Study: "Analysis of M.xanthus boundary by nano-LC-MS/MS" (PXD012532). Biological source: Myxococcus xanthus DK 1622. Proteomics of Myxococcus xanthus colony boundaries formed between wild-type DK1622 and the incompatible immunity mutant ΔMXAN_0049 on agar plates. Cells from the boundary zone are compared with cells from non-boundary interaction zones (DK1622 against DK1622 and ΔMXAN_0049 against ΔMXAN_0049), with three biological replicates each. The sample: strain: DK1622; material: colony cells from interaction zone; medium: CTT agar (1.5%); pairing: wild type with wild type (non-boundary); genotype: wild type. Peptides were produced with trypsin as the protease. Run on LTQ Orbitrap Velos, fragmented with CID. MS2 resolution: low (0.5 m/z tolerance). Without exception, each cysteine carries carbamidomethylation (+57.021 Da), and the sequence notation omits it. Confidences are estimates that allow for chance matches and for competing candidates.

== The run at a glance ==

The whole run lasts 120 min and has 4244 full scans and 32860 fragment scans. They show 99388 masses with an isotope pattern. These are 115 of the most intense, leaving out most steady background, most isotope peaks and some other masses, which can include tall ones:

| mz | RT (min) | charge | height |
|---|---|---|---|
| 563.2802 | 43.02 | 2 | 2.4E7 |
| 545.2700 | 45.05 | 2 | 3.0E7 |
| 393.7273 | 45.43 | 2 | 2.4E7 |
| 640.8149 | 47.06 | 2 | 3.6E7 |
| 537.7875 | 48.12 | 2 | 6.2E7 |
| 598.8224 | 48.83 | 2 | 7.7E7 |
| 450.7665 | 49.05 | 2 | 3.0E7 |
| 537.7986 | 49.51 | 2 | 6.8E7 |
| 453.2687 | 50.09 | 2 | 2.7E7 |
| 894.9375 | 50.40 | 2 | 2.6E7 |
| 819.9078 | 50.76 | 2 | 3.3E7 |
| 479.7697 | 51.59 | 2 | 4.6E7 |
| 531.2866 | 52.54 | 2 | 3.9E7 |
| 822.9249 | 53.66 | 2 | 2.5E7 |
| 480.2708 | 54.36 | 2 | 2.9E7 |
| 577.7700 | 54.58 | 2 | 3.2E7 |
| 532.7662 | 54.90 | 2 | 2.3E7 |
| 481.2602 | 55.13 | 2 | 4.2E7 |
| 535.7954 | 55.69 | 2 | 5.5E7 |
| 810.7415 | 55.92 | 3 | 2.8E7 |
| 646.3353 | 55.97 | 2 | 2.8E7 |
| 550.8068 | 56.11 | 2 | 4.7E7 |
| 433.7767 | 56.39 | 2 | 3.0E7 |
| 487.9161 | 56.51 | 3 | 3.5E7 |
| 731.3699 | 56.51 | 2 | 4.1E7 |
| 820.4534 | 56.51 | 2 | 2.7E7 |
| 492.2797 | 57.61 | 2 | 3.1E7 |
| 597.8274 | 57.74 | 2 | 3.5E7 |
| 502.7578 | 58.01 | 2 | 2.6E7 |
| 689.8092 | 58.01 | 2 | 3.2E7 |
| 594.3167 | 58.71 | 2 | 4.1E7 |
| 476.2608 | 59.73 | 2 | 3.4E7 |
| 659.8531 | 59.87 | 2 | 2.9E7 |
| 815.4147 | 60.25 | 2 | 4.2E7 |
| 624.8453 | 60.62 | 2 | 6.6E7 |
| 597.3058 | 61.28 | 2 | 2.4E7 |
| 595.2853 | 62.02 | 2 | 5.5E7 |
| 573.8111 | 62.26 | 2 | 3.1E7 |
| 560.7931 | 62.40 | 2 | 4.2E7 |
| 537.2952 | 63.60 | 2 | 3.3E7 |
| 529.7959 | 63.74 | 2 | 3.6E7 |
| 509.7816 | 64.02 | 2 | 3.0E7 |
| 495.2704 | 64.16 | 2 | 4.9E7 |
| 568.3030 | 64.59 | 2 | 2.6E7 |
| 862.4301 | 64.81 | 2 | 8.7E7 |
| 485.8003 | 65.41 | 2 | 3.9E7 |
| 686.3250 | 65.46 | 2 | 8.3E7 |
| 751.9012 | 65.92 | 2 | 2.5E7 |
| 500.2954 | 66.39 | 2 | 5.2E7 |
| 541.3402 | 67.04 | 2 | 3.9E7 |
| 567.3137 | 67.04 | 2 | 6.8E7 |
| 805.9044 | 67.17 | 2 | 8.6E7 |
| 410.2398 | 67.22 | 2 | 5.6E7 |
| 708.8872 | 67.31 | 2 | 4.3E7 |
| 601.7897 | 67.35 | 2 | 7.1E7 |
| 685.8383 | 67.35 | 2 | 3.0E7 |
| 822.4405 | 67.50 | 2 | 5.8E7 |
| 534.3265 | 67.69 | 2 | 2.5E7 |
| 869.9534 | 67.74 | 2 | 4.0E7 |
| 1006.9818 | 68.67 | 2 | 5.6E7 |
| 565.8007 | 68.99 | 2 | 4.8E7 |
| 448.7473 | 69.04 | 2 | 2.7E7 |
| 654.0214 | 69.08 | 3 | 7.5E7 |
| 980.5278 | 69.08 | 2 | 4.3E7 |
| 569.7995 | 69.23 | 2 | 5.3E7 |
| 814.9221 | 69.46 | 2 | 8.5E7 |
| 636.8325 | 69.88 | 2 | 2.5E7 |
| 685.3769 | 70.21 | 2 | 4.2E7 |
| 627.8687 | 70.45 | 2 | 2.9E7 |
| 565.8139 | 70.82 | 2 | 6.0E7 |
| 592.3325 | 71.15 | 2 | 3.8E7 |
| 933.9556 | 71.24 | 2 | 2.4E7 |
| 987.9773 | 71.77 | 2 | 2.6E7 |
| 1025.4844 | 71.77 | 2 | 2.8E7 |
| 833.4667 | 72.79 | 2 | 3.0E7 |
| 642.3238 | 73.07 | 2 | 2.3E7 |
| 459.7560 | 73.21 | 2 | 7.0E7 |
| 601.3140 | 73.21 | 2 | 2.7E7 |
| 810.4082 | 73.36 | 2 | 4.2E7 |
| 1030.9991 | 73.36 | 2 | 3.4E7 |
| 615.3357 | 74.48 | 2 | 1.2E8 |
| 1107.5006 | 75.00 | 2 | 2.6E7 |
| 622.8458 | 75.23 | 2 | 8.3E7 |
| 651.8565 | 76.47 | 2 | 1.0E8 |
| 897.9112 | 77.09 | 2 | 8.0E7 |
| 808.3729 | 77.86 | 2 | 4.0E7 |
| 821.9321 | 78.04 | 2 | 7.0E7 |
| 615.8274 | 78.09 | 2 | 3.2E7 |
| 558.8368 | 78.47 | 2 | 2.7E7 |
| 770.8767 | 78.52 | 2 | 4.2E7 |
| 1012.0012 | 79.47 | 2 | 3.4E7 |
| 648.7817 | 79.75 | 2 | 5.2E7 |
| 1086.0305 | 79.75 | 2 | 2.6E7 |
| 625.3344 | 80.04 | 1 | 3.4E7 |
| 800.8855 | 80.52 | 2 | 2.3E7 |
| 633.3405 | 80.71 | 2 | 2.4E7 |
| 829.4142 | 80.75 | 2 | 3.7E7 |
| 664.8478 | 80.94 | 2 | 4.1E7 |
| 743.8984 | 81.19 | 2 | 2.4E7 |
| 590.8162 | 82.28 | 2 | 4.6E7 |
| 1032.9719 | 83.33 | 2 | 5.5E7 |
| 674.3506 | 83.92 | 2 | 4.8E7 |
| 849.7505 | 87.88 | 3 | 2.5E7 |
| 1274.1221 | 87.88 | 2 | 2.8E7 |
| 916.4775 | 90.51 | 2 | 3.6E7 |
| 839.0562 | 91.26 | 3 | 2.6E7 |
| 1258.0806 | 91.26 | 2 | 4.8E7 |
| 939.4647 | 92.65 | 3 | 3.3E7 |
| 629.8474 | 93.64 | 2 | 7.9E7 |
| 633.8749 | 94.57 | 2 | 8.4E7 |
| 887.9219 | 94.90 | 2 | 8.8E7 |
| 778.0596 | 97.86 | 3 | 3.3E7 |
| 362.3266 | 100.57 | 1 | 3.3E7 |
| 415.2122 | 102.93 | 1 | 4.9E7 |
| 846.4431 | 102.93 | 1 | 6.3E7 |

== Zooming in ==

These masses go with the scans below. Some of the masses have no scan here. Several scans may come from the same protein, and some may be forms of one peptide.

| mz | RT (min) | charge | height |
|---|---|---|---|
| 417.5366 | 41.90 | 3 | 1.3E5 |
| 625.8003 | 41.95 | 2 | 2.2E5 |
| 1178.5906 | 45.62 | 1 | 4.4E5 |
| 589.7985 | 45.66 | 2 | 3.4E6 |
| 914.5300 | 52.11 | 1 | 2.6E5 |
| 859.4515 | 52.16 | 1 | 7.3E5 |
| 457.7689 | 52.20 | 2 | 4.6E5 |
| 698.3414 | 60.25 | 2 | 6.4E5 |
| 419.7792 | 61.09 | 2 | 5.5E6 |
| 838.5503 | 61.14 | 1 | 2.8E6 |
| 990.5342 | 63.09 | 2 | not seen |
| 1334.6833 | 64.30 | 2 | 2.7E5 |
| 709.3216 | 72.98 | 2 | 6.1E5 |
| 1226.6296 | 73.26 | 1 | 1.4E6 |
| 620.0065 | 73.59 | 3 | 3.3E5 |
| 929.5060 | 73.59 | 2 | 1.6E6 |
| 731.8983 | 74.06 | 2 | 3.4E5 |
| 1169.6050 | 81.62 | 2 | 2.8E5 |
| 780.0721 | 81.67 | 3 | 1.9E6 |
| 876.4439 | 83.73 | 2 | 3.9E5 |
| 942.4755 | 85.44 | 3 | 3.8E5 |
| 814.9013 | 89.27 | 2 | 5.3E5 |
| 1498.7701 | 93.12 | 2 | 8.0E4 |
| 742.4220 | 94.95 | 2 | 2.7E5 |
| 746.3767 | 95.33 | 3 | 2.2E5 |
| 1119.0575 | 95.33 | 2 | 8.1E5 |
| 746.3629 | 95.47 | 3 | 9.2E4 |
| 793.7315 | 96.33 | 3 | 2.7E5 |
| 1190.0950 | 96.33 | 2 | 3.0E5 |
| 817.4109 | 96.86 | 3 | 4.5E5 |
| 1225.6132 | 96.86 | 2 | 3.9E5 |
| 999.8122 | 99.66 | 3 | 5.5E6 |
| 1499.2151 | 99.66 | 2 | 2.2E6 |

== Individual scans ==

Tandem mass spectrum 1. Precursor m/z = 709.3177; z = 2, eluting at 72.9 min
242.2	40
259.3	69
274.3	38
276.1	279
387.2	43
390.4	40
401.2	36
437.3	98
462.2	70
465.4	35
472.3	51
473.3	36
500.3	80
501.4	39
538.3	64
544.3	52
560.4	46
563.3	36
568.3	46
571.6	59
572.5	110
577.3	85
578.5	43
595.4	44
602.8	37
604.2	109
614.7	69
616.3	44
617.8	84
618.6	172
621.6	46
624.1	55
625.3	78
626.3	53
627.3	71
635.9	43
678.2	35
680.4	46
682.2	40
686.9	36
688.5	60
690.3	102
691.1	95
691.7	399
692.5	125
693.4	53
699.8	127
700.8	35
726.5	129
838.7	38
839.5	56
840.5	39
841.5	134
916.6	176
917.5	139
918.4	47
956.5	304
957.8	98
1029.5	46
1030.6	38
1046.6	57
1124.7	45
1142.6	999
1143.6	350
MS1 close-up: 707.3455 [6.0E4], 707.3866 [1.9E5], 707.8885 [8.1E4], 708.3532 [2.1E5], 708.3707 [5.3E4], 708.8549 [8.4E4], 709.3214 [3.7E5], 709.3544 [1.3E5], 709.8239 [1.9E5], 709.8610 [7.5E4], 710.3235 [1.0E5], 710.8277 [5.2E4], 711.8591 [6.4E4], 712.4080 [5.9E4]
Best hit: FQWDDTSTYVR
Assignment confidence: 99%
What each peak is: 274.3 y2, 437.3 y3, 538.3 y4, 625.3 y5, 726.5 y6, 841.5 y7, 956.5 y8, 1142.6 y9, 635.9 y10(2+), 276.1 b2, 462.2 b3, 577.3 b4, 560.4 b4-NH3, 578.5 b4 13C, 1143.6 y9 13C

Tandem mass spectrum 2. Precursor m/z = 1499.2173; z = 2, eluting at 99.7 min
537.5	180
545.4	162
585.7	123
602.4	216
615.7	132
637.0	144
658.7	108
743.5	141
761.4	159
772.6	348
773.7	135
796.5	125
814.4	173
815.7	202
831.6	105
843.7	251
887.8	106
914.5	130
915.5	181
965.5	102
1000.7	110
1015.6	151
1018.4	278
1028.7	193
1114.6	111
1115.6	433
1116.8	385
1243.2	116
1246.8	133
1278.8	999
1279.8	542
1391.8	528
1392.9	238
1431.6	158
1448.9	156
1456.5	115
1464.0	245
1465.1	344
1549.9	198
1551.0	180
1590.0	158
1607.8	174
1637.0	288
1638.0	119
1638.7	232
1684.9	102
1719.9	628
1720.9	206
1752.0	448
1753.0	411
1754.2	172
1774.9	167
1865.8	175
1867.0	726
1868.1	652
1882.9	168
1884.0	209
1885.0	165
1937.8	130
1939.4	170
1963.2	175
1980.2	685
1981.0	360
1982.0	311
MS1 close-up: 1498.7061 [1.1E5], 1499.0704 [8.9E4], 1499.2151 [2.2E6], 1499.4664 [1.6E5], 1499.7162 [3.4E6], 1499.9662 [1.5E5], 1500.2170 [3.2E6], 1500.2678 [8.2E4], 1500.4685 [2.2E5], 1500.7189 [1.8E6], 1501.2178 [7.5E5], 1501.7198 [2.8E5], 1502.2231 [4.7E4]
Best hit: SSGMANAAAAWLDDSSAIYSNAANILGVEK
Assignment confidence: 99%
What each peak is: 545.4 y5, 658.7 y6, 772.6 y7, 843.7 y8, 914.5 y9, 1028.7 y10, 1115.6 y11, 1278.8 y12, 1391.8 y13, 1549.9 y15, 1637.0 y16, 1752.0 y17, 1867.0 y18, 1980.2 y19, 761.4 b9, 1018.4 b11, 1246.8 b13, 1448.9 b15, 1719.9 b18, 1882.9 b19, 602.4 b7-NH3, 743.5 b9-H2O, 814.4 b10-H2O, 1000.7 b11-H2O, 1114.6 b12-NH3, 1431.6 b15-NH3, 1865.8 b19-NH3, 773.7 y7 13C, 1116.8 y11 13C, 1279.8 y12 13C, 1392.9 y13 13C, 1551.0 y15 13C, 1638.0 y16 13C, 1720.9 b18 13C, 1753.0 y17 13C, 1868.1 y18 13C, 1884.0 b19 13C, 1981.0 y19 13C

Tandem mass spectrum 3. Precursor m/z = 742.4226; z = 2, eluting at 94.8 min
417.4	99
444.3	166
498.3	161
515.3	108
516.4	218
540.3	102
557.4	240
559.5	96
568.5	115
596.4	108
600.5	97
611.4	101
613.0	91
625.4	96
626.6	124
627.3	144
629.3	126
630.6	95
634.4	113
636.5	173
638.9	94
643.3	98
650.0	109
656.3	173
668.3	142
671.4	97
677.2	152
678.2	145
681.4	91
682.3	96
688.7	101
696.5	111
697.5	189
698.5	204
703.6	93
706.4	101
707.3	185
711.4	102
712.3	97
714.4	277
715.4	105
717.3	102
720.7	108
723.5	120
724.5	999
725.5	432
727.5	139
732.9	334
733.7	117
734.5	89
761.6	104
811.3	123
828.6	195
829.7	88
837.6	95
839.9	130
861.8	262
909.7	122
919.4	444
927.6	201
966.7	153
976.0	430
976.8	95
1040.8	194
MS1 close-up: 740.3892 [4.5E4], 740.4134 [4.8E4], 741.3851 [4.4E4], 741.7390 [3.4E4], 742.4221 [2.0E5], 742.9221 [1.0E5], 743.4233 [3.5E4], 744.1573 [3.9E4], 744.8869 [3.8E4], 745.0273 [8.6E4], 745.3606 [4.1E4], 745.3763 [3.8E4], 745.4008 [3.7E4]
Best hit: LDVTAGVTGILPSLQ
Assignment confidence: 40%
What each peak is: 444.3 y4, 727.5 y7, 828.6 y8, 557.4 y5 or b6, 927.6 b10 or y9, 732.9 parent-H2O(2+), 829.7 y8 13C

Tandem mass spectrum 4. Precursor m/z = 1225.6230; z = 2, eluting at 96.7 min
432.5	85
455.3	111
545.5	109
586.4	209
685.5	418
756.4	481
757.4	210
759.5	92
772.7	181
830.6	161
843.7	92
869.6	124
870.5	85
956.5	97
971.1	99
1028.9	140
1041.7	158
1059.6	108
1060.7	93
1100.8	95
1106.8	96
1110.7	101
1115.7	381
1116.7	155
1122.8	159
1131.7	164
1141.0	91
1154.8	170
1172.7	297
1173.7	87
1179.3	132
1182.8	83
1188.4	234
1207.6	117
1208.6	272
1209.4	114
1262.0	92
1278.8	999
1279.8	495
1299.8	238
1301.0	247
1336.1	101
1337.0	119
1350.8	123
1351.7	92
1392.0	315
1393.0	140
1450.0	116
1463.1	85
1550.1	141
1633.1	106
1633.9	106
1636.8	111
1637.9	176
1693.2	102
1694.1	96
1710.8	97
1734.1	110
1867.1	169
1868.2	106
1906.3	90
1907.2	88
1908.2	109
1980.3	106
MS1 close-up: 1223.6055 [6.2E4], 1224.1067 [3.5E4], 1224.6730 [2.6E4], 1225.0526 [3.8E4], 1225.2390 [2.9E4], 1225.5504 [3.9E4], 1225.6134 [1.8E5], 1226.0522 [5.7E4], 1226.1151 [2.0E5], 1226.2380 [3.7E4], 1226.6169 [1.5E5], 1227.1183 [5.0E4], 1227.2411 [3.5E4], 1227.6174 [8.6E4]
Against scan 2, this peptide measures about 547.19 Da lighter. The peaks in common include that scan's y8, y10, y11, y12, y13, y15, y18 and y19. Shifted by that mass: scan 2's b18 to 1172.7 (b12 here).
Best hit: AAAAWLDDSSAIYSNAANILGVEK
Assignment confidence: 99%
What each peak is: 432.5 y4, 545.5 y5, 772.7 y7, 843.7 y8, 1028.9 y10, 1115.7 y11, 1278.8 y12, 1392.0 y13, 1463.1 y14, 1550.1 y15, 1867.1 y18, 1980.3 y19, 1059.6 b11, 1172.7 b12, 1734.1 y17-H2O, 1041.7 b11-H2O, 1154.8 b12-H2O or y22(2+), 1060.7 b11 13C, 1116.7 y11 13C, 1173.7 b12 13C, 1279.8 y12 13C, 1393.0 y13 13C, 1868.2 y18 13C

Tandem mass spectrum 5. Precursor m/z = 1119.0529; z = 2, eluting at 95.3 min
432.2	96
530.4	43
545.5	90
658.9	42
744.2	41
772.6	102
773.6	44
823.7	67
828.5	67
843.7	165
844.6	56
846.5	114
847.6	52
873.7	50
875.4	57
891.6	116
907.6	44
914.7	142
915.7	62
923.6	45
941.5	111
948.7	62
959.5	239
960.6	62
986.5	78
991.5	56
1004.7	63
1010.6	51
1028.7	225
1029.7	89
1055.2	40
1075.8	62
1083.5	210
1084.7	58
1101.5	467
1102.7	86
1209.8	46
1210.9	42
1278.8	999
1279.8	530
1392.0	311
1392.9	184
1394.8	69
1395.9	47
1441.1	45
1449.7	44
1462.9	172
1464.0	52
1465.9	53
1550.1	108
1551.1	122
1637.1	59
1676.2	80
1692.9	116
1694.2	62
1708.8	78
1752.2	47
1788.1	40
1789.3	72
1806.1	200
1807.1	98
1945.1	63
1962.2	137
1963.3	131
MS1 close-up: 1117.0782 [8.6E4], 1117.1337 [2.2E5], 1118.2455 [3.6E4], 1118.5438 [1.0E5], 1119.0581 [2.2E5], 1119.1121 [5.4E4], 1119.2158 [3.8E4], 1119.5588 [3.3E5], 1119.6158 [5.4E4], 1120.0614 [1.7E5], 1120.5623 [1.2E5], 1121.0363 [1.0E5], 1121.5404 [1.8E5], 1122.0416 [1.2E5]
Relative to scan 4, this peptide measures about 213.14 Da lighter. Recurring here: scan 4's y5, y7, y8, y10, y12, y13, y14 and y15. Moved by the same mass: scan 4's b11 to 846.5 (b8 here), b12 to 959.5 (b9 here).
Best hit: AWLDDSSAIYSNAANILGVEK
Assignment confidence: 99%
What each peak is: 432.2 y4, 545.5 y5, 772.6 y7, 843.7 y8, 914.7 y9, 1028.7 y10, 1278.8 y12, 1392.0 y13, 1462.9 y14, 1550.1 y15, 1637.1 y16, 1752.2 y17, 1083.5 y20(2+), 846.5 b8, 959.5 b9, 1209.8 b11, 1394.8 b13, 1465.9 b14, 1692.9 b16, 1806.1 b17, 1010.6 y10-H2O, 828.5 b8-H2O, 941.5 b9-H2O, 1788.1 b17-H2O, 1945.1 b19-NH3, 1962.2 b19 or y19-H2O, 773.6 y7 13C, 844.6 y8 13C, 847.6 b8 13C, 915.7 y9 13C, 960.6 b9 13C, 1029.7 y10 13C, 1210.9 b11 13C, 1279.8 y12 13C, 1392.9 y13 13C, 1395.9 b13 13C, 1464.0 y14 13C, 1551.1 y15 13C, 1807.1 b17 13C

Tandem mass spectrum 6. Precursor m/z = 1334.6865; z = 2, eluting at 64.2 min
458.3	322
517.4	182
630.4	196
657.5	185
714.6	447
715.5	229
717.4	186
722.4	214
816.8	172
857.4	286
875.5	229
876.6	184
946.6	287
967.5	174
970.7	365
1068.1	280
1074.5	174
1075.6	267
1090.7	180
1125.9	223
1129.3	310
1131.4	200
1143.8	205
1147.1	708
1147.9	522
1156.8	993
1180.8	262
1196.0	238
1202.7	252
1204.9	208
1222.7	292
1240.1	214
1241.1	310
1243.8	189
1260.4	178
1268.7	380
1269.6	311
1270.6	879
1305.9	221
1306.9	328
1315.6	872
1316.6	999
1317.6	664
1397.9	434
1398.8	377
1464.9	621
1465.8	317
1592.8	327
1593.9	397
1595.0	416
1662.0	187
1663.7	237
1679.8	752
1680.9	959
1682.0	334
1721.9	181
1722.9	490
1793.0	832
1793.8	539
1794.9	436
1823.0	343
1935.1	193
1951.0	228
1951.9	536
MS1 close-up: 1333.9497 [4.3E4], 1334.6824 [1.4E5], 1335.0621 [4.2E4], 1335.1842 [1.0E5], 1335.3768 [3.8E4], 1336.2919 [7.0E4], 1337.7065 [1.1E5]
Best hit: no peptide assigned

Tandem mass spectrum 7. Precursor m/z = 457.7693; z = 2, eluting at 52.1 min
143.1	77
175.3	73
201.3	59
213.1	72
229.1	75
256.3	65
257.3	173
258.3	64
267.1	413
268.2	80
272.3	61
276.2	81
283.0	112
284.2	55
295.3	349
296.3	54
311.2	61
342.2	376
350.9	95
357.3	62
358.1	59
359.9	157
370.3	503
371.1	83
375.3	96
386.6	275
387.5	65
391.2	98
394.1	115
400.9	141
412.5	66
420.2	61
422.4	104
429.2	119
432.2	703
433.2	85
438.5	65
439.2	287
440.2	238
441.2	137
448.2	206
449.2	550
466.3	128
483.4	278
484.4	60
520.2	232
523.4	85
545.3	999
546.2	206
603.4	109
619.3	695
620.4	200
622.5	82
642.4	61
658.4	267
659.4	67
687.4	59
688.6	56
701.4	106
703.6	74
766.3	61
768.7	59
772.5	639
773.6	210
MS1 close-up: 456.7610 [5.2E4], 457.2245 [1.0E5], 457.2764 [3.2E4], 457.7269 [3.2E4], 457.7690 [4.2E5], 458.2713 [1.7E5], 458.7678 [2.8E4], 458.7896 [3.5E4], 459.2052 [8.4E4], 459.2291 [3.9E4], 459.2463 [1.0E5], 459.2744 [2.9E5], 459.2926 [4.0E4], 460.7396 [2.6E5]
Compared with scan 5, this peptide measures about 1322.57 Da lighter. The peaks in common include scan 5's y4, y5 and y7. Moved by the same mass, divided by the ion's charge: that scan's b14 to 143.1 (b2 here), b16 to 370.3 (b4 here), b17 to 483.4 (b5 here), y20(2+) to 422.4 (y8(2+) here).
Best hit: AANILGVEK
Assignment confidence: 99%
What each peak is: 276.2 y2, 375.3 y3, 432.2 y4, 545.3 y5, 658.4 y6, 772.5 y7, 422.4 y8(2+), 143.1 b2, 370.3 b4, 483.4 b5, 357.3 y3-H2O, 466.3 b5-NH3, 229.1 a3, 449.2 parent-H2O(2+), 433.2 y4 13C, 484.4 b5 13C, 546.2 y5 13C, 659.4 y6 13C, 773.6 y7 13C

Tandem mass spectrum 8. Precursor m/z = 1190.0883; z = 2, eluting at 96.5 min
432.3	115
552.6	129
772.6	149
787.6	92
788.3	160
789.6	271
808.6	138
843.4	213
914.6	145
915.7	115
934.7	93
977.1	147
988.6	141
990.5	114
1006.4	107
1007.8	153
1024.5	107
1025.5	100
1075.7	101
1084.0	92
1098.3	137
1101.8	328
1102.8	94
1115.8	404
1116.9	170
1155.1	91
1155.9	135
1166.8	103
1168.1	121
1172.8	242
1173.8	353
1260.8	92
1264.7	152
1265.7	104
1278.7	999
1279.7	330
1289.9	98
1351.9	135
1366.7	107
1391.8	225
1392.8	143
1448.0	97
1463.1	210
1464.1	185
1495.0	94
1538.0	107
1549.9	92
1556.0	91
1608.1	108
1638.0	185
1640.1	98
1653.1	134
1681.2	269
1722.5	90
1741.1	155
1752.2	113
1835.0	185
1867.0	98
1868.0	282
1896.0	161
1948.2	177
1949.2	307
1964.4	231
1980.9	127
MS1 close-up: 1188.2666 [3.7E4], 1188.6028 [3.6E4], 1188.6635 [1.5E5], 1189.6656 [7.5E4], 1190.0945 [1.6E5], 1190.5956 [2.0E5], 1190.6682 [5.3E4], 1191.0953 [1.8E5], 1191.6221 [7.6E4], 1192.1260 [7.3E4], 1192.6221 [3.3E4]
Compared with scan 4, the neutral mass is about 71.07 Da lighter. The peaks in common include scan 4's y7, y8, y11, y12, y13, y14, y15 and y18. Moved by the same mass: that scan's b11 to 988.6 (b10 here), b12 to 1101.8 (b11 here).
Best hit: AAAWLDDSSAIYSNAANILGVEK
Assignment confidence: 99%
What each peak is: 432.3 y4, 772.6 y7, 843.4 y8, 914.6 y9, 1115.8 y11, 1278.7 y12, 1391.8 y13, 1463.1 y14, 1549.9 y15, 1752.2 y17, 1867.0 y18, 1084.0 y20(2+), 988.6 b10, 1101.8 b11, 1264.7 b12, 1351.9 b13, 1835.0 b18, 1948.2 b19, 1260.8 y12-H2O, 1102.8 b11 13C, 1116.9 y11 13C, 1265.7 b12 13C, 1279.7 y12 13C, 1392.8 y13 13C, 1464.1 y14 13C

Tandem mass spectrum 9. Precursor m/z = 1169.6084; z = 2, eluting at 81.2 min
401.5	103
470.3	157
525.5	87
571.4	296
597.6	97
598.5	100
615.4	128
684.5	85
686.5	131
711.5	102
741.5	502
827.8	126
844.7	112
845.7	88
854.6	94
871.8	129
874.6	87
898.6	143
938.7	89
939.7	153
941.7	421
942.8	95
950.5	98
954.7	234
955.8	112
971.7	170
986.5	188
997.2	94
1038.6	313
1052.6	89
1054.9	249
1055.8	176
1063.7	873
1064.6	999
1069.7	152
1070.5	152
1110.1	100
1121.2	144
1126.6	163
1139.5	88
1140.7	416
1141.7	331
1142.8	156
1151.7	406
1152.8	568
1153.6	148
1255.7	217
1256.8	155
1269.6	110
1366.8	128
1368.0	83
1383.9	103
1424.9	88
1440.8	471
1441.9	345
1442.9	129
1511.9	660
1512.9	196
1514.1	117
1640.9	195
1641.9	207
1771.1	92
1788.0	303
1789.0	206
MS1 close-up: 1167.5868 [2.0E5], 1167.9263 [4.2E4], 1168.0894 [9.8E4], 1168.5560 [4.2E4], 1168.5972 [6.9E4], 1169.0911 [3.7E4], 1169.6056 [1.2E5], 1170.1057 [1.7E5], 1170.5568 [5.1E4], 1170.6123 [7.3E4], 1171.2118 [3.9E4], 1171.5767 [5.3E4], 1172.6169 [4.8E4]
Best hit: VLPLQFEAGQDAQSLGLTGHEK
Assignment confidence: 99%
What each peak is: 470.3 y4, 571.4 y5, 684.5 y6, 741.5 y7, 854.6 y8, 941.7 y9, 1069.7 y10, 1140.7 y11, 1255.7 y12, 1383.9 y13, 1440.8 y14, 1511.9 y15, 1640.9 y16, 1788.0 y17, 1063.7 y20(2+), 898.6 b8, 1052.6 y10-NH3, 1366.8 y13-NH3, 938.7 b9-NH3, 942.8 y9 13C, 1141.7 y11 13C, 1256.8 y12 13C, 1441.9 y14 13C, 1512.9 y15 13C, 1641.9 y16 13C, 1789.0 y17 13C

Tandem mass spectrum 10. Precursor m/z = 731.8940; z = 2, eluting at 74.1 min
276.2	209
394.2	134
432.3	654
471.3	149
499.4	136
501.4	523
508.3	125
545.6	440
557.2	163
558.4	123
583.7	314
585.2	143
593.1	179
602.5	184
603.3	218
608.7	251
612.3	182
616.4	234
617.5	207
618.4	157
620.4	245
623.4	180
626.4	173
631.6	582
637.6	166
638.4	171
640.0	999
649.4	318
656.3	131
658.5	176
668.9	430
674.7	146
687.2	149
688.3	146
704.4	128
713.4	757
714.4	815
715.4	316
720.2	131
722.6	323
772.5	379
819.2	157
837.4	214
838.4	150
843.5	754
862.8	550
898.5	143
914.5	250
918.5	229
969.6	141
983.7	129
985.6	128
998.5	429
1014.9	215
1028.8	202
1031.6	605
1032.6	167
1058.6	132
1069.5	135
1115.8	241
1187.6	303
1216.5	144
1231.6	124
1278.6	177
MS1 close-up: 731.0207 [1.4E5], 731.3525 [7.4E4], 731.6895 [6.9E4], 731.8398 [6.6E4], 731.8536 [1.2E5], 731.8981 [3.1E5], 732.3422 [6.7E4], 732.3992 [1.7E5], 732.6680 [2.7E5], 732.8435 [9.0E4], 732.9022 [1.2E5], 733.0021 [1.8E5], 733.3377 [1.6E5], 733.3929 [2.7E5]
Compared with scan 7, the neutral mass is about 548.25 Da heavier. The peaks in common include that scan's y2, y4, y6 and y7. Shifted by that mass: that scan's b4 to 918.5 (b9 here), b5 to 1031.6 (b10 here).
Best hit: AIYSNAANILGVEK
Assignment confidence: 99%
What each peak is: 276.2 y2, 432.3 y4, 658.5 y6, 772.5 y7, 843.5 y8, 914.5 y9, 1278.6 y12, 640.0 y12(2+), 620.4 b6, 918.5 b9, 1031.6 b10, 1187.6 b12, 603.3 b6-NH3, 722.6 parent-H2O(2+), 1032.6 b10 13C

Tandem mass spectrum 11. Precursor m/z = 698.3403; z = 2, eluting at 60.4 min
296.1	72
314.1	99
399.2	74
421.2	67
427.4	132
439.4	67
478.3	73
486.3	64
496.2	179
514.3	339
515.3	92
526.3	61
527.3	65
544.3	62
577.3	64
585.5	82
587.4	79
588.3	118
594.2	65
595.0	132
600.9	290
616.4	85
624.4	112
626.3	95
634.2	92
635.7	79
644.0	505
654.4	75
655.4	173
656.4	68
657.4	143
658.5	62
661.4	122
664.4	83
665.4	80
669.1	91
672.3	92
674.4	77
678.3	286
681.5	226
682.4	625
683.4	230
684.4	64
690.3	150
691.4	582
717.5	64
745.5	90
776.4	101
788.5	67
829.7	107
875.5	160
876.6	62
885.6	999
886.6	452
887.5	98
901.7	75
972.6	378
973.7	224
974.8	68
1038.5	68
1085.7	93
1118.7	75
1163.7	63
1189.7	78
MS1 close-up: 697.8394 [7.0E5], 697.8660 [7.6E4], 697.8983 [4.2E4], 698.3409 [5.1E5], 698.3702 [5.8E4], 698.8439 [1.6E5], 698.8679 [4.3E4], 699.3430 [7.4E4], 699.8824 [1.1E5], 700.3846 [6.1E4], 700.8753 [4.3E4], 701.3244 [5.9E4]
Best hit: unidentified

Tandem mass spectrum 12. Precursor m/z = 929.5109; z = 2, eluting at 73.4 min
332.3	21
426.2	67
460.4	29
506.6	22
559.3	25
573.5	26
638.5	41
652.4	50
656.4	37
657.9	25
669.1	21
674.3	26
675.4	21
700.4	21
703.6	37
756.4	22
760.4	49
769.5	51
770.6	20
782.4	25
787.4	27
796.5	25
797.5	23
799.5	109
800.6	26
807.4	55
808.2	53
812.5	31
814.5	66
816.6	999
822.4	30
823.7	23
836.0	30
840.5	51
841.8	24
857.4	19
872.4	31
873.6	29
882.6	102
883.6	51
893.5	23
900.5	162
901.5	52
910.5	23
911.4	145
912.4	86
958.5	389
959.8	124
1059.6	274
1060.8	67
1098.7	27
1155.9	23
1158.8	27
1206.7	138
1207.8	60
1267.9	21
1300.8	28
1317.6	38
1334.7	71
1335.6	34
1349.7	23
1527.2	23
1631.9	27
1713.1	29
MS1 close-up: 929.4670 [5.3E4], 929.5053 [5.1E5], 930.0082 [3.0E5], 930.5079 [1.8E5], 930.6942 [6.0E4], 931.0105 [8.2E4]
Best hit: ILPSLQFTPTGGSVQGQK
Assignment confidence: 99%
What each peak is: 332.3 y3, 460.4 y4, 559.3 y5, 760.4 y8, 958.5 y10, 1059.6 y11, 1206.7 y12, 1334.7 y13, 1631.9 y16, 816.6 y16(2+), 652.4 b6, 799.5 b7, 900.5 b8, 1098.7 b10, 1317.6 y13-NH3, 782.4 b7-NH3, 882.6 b8-H2O, 872.4 a8, 800.6 b7 13C, 901.5 b8 13C, 1060.8 y11 13C, 1207.8 y12 13C, 1335.6 y13 13C

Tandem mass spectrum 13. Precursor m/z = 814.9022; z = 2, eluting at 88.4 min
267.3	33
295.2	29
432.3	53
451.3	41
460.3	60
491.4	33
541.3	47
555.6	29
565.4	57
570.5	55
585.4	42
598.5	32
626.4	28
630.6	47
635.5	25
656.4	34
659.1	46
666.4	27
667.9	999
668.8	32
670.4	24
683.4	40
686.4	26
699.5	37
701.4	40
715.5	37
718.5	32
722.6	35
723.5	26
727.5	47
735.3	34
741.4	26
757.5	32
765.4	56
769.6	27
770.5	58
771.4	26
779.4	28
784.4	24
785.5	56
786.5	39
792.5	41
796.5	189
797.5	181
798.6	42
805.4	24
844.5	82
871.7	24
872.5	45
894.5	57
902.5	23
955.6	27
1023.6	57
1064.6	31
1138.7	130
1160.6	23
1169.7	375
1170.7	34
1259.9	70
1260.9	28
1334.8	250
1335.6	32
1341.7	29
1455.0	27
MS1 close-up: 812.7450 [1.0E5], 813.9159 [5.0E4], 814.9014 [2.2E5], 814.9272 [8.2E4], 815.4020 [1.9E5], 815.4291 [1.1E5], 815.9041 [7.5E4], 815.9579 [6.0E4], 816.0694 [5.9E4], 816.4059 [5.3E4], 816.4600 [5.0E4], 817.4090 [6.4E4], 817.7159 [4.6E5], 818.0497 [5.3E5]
Best hit: FFPVDEESLNYLR
Assignment confidence: 99%
What each peak is: 451.3 y3, 565.4 y4, 765.4 y6, 894.5 y7, 1023.6 y8, 1138.7 y9, 1334.8 y11, 667.9 y11(2+), 295.2 b2, 491.4 b4, 735.3 b6, 1064.6 b9, 1341.7 b11, 1160.6 b10-H2O, 267.3 a2, 1335.6 y11 13C

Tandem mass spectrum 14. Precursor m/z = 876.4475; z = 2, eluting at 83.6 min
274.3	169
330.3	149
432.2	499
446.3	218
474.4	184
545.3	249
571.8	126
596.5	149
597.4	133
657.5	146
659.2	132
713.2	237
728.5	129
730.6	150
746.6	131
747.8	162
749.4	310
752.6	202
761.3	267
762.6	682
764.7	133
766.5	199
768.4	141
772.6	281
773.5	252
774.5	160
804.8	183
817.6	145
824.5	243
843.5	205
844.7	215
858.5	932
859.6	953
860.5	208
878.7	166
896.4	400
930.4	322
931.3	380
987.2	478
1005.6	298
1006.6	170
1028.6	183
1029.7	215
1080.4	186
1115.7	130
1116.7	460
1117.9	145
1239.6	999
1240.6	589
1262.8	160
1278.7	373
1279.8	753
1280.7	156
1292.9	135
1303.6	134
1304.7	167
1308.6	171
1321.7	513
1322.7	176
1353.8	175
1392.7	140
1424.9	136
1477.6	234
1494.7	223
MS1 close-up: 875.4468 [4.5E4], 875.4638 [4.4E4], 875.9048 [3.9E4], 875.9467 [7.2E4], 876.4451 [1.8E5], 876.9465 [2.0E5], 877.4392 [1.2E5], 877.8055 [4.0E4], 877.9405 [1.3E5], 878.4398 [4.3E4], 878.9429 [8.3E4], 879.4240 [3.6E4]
Compared with scan 10, this peptide measures about 289.11 Da heavier. Recurring here: that scan's y4, y7, y8 and y12.
Best hit: DSSAIYSNAANILGVEK
Assignment confidence: 85%
What each peak is: 432.2 y4, 545.3 y5, 772.6 y7, 843.5 y8, 1028.6 y10, 1115.7 y11, 1278.7 y12, 474.4 b5, 1303.6 b13-NH3, 446.3 a5

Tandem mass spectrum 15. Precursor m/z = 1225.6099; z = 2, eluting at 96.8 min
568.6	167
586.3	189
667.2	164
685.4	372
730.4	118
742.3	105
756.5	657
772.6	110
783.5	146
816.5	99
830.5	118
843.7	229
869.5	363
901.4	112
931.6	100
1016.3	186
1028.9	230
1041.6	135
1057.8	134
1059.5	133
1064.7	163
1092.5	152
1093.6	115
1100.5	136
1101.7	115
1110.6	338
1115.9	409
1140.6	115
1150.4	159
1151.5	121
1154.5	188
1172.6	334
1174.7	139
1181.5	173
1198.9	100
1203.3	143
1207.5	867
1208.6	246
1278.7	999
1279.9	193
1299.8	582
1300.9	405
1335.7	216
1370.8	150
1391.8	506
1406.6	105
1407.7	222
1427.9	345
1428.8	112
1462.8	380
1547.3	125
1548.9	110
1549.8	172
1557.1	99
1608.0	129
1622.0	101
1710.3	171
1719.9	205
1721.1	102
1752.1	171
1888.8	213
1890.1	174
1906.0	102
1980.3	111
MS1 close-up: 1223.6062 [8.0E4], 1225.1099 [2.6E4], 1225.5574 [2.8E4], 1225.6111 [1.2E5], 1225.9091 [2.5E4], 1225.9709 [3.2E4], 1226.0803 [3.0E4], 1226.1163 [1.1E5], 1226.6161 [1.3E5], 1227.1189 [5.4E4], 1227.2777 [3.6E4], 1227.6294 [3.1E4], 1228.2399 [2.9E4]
Same precursor as scan 4 and at about the same time. The peaks in common include scan 4's y8, y10, y11, y12, y13, y14, y15 and y19.
Best hit: AAAAWLDDSSAIYSNAANILGVEK
Assignment confidence: 99%
What each peak is: 772.6 y7, 843.7 y8, 1028.9 y10, 1115.9 y11, 1278.7 y12, 1391.8 y13, 1462.8 y14, 1549.8 y15, 1752.1 y17, 1980.3 y19, 901.4 b9, 1059.5 b11, 1172.6 b12, 1335.7 b13, 1608.0 b16, 1906.0 b19, 1041.6 b11-H2O, 1888.8 b19-NH3, 1154.5 b12-H2O or y22(2+), 1279.9 y12 13C

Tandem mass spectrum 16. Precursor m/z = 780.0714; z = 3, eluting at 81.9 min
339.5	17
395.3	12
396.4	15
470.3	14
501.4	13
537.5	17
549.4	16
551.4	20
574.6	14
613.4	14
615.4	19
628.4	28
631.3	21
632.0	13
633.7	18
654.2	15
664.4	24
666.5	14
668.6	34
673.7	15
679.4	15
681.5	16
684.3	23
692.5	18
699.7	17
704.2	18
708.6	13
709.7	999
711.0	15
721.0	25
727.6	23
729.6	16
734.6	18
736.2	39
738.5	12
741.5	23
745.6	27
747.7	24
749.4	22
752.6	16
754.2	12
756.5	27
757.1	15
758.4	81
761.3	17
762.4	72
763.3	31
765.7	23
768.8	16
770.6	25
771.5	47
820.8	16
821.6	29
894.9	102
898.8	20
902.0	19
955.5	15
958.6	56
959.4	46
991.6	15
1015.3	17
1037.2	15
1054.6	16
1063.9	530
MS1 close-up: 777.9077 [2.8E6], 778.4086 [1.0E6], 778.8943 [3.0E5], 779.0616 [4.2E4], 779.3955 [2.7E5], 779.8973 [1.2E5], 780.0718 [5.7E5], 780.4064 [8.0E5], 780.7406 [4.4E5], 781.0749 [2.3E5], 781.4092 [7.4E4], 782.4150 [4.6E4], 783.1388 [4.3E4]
Same neutral mass as scan 9, in a different charge state. Recurring here: that scan's y6, y7 and y20(2+).
Best hit: VLPLQFEAGQDAQSLGLTGHEK
Assignment confidence: 99%
What each peak is: 684.3 y6, 741.5 y7, 628.4 y12(2+), 721.0 y14(2+), 756.5 y15(2+), 894.9 y17(2+), 958.6 y18(2+), 1063.9 y20(2+), 709.7 y20(3+), 551.4 b5

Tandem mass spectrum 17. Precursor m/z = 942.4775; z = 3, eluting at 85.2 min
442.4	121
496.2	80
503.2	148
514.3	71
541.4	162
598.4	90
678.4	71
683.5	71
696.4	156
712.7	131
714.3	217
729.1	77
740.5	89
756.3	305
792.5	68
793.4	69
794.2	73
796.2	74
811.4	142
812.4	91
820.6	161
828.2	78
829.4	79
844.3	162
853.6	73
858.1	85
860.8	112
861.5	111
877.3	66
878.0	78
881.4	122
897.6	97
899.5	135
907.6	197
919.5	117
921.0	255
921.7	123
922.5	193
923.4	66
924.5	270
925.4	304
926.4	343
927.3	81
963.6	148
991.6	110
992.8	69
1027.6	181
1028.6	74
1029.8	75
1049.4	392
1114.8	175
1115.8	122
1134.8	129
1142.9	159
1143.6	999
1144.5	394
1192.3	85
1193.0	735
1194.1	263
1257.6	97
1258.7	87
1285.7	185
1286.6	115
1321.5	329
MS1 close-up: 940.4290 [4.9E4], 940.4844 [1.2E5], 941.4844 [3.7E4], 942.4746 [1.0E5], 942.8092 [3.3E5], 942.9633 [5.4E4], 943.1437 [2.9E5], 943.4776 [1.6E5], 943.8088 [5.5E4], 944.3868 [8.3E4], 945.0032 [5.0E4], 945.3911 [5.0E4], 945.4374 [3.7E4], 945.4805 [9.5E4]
Best hit: ALAGEVGMDLDNEPLGTDPNGRPVFLK
Assignment confidence: 99%
What each peak is: 1027.6 y9, 514.3 y9(2+), 756.3 y14(2+), 820.6 y15(2+), 991.6 y18(2+), 1049.4 y19(2+), 1114.8 y20(2+), 1143.6 y21(2+), 1193.0 y22(2+), 1257.6 y23(2+), 1285.7 y24(2+), 1321.5 y25(2+), 881.4 y25(3+), 442.4 b5, 541.4 b6, 598.4 b7, 844.3 b9, 1028.6 y9 13C

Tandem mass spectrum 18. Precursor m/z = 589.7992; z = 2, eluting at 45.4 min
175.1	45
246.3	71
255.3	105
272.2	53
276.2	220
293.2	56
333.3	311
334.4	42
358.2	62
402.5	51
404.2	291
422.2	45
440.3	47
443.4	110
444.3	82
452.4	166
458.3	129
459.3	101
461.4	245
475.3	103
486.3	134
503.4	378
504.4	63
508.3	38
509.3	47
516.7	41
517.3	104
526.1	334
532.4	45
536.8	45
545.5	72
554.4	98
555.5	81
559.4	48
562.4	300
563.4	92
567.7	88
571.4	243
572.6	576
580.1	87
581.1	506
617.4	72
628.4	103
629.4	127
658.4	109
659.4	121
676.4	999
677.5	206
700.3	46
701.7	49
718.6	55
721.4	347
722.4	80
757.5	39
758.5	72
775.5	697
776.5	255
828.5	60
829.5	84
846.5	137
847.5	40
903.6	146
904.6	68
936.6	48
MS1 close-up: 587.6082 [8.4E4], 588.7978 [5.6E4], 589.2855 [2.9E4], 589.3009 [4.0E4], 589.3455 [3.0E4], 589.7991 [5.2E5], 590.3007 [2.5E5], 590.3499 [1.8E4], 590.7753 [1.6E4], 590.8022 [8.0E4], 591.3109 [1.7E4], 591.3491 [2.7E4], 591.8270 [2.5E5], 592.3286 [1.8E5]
Best hit: AGFQVNTQSAR
Assignment confidence: 99%
What each peak is: 175.1 y1, 246.3 y2, 333.3 y3, 461.4 y4, 562.4 y5, 676.4 y6, 775.5 y7, 903.6 y8, 452.4 y8(2+), 526.1 y9(2+), 554.4 y10(2+), 276.2 b3, 404.2 b4, 503.4 b5, 617.4 b6, 718.6 b7, 846.5 b8, 658.4 y6-H2O, 659.4 y6-NH3, 757.5 y7-H2O, 758.5 y7-NH3, 486.3 b5-NH3, 828.5 b8-H2O, 829.5 b8-NH3, 475.3 a5, 443.4 y4-H2O or y8-H2O(2+), 581.1 parent-H2O(2+), 504.4 b5 13C, 563.4 y5 13C, 677.5 y6 13C, 776.5 y7 13C, 847.5 b8 13C, 904.6 y8 13C

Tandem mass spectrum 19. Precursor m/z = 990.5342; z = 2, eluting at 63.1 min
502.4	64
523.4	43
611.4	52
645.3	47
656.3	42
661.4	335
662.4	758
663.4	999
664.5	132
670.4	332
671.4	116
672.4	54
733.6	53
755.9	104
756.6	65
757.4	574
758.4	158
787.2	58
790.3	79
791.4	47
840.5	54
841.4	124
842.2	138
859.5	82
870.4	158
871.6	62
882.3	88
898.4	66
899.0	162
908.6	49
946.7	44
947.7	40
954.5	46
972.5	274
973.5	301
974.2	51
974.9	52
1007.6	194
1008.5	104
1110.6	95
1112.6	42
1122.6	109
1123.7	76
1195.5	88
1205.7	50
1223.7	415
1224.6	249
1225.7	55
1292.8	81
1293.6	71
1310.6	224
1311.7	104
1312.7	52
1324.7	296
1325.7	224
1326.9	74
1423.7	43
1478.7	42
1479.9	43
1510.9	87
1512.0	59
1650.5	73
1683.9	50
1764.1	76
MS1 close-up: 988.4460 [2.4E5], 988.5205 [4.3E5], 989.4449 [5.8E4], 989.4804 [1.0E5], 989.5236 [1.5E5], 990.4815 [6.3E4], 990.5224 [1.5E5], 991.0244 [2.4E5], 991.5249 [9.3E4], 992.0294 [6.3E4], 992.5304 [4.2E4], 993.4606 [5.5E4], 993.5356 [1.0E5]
Best hit: ALLGDSVTTDHISPAGNIAK
Assignment confidence: 90%
What each peak is: 502.4 y5, 670.4 y7, 870.4 y9, 1007.6 y10, 1122.6 y11, 1223.7 y12, 1324.7 y13, 1423.7 y14, 1510.9 y15, 755.9 y15(2+), 842.2 y17(2+), 656.3 b7, 973.5 b10, 1110.6 b11, 1310.6 b13, 1478.7 b15, 840.5 b9-H2O, 1292.8 b13-H2O, 757.4 y8 or b8, 671.4 y7 13C, 871.6 y9 13C, 1008.5 y10 13C, 1123.7 y11 13C, 1224.6 y12 13C, 1293.6 b13-H2O 13C, 1311.7 b13 13C, 1325.7 y13 13C, 1512.0 y15 13C

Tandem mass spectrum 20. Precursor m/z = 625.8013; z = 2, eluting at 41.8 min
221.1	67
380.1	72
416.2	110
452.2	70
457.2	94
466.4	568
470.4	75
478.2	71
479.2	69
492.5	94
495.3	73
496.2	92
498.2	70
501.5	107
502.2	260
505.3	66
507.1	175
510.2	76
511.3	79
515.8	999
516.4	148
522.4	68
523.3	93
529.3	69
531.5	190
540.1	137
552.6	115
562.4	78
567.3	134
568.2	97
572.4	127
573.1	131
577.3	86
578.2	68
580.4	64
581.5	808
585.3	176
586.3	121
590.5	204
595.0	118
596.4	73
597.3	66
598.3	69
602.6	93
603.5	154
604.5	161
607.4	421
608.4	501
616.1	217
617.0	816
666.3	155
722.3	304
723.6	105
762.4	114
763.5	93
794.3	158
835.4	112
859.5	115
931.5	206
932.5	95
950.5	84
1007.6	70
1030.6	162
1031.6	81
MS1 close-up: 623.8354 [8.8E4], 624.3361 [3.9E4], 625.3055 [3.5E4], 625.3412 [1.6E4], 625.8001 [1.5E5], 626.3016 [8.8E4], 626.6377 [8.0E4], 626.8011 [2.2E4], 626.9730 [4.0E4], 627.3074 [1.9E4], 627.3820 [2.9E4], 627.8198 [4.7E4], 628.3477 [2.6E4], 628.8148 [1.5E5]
Best hit: ATQDIHGAHVMA
Assignment confidence: 99%
What each peak is: 221.1 y2, 457.2 y4, 585.3 y6, 722.3 y7, 835.4 y8, 950.5 y9, 590.5 y11(2+), 416.2 b4, 529.3 b5, 666.3 b6, 794.3 b8, 931.5 b9, 466.4 b9(2+), 1030.6 b10, 515.8 b10(2+), 510.2 y5-H2O, 567.3 y6-H2O, 511.3 b5-H2O, 581.5 b11(2+) or y11-H2O(2+), 617.0 parent-H2O(2+), 932.5 b9 13C, 1031.6 b10 13C

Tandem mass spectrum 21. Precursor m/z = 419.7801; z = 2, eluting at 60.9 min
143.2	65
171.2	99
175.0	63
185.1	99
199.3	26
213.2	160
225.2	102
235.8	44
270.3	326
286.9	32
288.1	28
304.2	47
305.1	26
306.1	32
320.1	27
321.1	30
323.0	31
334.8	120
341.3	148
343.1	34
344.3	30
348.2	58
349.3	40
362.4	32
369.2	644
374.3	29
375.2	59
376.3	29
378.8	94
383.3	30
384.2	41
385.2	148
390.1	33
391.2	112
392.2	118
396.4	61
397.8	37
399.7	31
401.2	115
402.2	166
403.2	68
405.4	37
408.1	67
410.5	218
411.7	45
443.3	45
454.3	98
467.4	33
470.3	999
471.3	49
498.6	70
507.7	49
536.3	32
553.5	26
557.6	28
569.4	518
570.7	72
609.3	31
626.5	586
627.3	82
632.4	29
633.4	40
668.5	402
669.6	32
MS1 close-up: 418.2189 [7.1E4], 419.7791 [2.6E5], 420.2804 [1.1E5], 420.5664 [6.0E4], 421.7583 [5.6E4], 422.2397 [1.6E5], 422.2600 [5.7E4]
Best hit: VLGAIPLR
Assignment confidence: 95%
What each peak is: 385.2 y3, 569.4 y5, 626.5 y6, 213.2 b2, 341.3 b4, 454.3 b5, 185.1 a2, 270.3 b3 or y2-H2O, 627.3 y6 13C

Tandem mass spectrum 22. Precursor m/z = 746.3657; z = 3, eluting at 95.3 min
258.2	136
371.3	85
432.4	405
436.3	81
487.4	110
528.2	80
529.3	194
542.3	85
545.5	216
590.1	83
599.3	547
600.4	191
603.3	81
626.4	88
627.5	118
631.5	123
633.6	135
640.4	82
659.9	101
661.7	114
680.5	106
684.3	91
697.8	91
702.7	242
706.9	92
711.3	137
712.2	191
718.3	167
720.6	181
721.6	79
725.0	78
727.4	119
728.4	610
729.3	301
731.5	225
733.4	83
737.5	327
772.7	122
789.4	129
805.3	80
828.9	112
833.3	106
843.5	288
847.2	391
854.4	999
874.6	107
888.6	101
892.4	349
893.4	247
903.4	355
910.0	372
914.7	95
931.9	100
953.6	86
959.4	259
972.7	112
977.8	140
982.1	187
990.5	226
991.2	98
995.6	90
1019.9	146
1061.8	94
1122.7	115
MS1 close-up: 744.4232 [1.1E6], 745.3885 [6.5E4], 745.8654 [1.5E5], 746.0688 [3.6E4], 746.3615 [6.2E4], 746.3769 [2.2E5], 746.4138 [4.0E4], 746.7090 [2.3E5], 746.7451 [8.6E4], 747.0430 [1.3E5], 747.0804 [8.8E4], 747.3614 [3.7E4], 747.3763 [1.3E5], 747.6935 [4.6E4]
The same neutral mass as scan 5, in a different charge state and at about the same time. Shared peaks include scan 5's b9, y4, y5, y7, y8 and y9.
Best hit: AWLDDSSAIYSNAANILGVEK
Assignment confidence: 90%
What each peak is: 432.4 y4, 545.5 y5, 772.7 y7, 843.5 y8, 914.7 y9, 990.5 y19(2+), 258.2 b2, 371.3 b3, 959.4 b9, 1122.7 b10, 733.4 b14(2+), 847.2 b16(2+), 903.4 b17(2+), 931.9 b18(2+), 972.7 b19-H2O(2+)

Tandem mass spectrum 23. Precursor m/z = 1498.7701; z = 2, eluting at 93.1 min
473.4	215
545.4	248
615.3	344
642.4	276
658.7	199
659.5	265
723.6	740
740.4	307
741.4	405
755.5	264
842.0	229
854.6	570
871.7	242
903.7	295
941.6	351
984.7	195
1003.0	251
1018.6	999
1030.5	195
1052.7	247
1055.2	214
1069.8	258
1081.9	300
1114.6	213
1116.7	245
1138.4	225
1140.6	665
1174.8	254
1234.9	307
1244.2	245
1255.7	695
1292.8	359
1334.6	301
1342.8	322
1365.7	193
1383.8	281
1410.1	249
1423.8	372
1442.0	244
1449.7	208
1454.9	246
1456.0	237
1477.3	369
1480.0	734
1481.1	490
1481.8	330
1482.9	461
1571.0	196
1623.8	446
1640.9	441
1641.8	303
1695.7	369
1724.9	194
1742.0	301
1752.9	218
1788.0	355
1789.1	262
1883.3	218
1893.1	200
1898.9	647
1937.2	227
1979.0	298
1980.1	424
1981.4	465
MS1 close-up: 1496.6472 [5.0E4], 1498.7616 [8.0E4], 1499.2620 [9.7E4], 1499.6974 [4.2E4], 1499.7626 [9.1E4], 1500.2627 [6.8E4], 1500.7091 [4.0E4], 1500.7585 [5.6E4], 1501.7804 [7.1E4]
Relative to scan 9, the neutral mass is about 658.32 Da heavier. Recurring here: that scan's y8, y9, y10, y11, y12, y13, y16 and y17.
Best hit: SNLVGMGVLPLQFEAGQDAQSLGLTGHEK
Assignment confidence: 90%
What each peak is: 741.4 y7, 854.6 y8, 941.6 y9, 1069.8 y10, 1140.6 y11, 1255.7 y12, 1383.8 y13, 1640.9 y16, 1788.0 y17, 659.5 b7, 871.7 b9, 1742.0 b17, 1052.7 y10-NH3, 1365.7 y13-H2O, 642.4 b7-NH3, 740.4 b8-H2O, 1724.9 b17-NH3, 1641.8 y16 13C, 1789.1 y17 13C

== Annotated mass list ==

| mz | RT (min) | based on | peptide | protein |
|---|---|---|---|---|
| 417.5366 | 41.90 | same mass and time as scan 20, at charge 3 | ATQDIHGAHVMA | acnA |
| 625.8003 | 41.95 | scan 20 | ATQDIHGAHVMA | acnA |
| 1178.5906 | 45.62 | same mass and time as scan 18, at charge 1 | AGFQVNTQSAR | Outer membrane protein P1 (Q1CWS0) |
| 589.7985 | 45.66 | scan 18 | AGFQVNTQSAR | Outer membrane protein P1 (Q1CWS0) |
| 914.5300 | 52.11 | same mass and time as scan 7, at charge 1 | AANILGVEK | Outer membrane protein P1 (Q1CWS0) |
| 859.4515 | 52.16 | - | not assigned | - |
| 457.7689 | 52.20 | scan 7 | AANILGVEK | Outer membrane protein P1 (Q1CWS0) |
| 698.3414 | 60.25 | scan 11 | not assigned | - |
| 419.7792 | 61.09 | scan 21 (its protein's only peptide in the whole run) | VLGAIPLR | Nucleotidyltransferase (Q1D9Y3) (rests on one peptide) |
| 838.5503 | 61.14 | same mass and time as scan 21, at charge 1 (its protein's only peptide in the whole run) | VLGAIPLR | Nucleotidyltransferase (Q1D9Y3) (rests on one peptide) |
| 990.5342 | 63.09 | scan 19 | ALLGDSVTTDHISPAGNIAK | acnA |
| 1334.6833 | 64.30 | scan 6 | not assigned | - |
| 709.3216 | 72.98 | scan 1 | FQWDDTSTYVR | acnA |
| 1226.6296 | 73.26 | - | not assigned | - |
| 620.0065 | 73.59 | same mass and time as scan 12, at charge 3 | ILPSLQFTPTGGSVQGQK | Outer membrane protein P1 (Q1CWS0) |
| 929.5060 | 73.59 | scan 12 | ILPSLQFTPTGGSVQGQK | Outer membrane protein P1 (Q1CWS0) |
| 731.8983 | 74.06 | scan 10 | AIYSNAANILGVEK | Outer membrane protein P1 (Q1CWS0) |
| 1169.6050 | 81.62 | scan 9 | VLPLQFEAGQDAQSLGLTGHEK | acnA |
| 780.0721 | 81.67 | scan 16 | VLPLQFEAGQDAQSLGLTGHEK | acnA |
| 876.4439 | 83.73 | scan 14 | DSSAIYSNAANILGVEK | Outer membrane protein P1 (Q1CWS0) |
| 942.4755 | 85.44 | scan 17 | ALAGEVGMDLDNEPLGTDPNGRPVFLK | acnA |
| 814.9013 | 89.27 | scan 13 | FFPVDEESLNYLR | acnA |
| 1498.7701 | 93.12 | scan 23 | SNLVGMGVLPLQFEAGQDAQSLGLTGHEK | acnA |
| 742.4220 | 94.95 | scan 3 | LDVTAGVTGILPSLQ (only a guess) | Outer membrane protein P1 (Q1CWS0), if the peptide is right |
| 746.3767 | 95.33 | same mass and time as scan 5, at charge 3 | AWLDDSSAIYSNAANILGVEK | Outer membrane protein P1 (Q1CWS0) |
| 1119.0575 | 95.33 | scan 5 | AWLDDSSAIYSNAANILGVEK | Outer membrane protein P1 (Q1CWS0) |
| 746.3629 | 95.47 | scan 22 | AWLDDSSAIYSNAANILGVEK | Outer membrane protein P1 (Q1CWS0) |
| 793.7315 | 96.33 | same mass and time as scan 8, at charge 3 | AAAWLDDSSAIYSNAANILGVEK | Outer membrane protein P1 (Q1CWS0) |
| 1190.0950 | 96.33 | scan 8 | AAAWLDDSSAIYSNAANILGVEK | Outer membrane protein P1 (Q1CWS0) |
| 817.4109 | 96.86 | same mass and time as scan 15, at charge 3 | AAAAWLDDSSAIYSNAANILGVEK | Outer membrane protein P1 (Q1CWS0) |
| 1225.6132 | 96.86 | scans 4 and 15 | AAAAWLDDSSAIYSNAANILGVEK | Outer membrane protein P1 (Q1CWS0) |
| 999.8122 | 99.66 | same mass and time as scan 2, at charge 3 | SSGMANAAAAWLDDSSAIYSNAANILGVEK | Outer membrane protein P1 (Q1CWS0) |
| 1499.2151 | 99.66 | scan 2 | SSGMANAAAAWLDDSSAIYSNAANILGVEK | Outer membrane protein P1 (Q1CWS0) |

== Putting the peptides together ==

- Scans 1, 9, 13, 16, 17, 19, 20 and 23: 7 peptides of Aconitate hydratase (acnA, Q1DCK3). These scans cover residues 310-322, 575-601, 648-658, 672-702 and 821-849 of its 909 residues.
- Scans 2, 4, 5, 7, 8, 10, 12, 14, 15, 18 and 22: 9 peptides of Outer membrane protein P1 (MXAN_7040, Q1CWS0). These scans cover residues 19-59 and 69-86 of its 397 residues. Scan 3 may belong here too.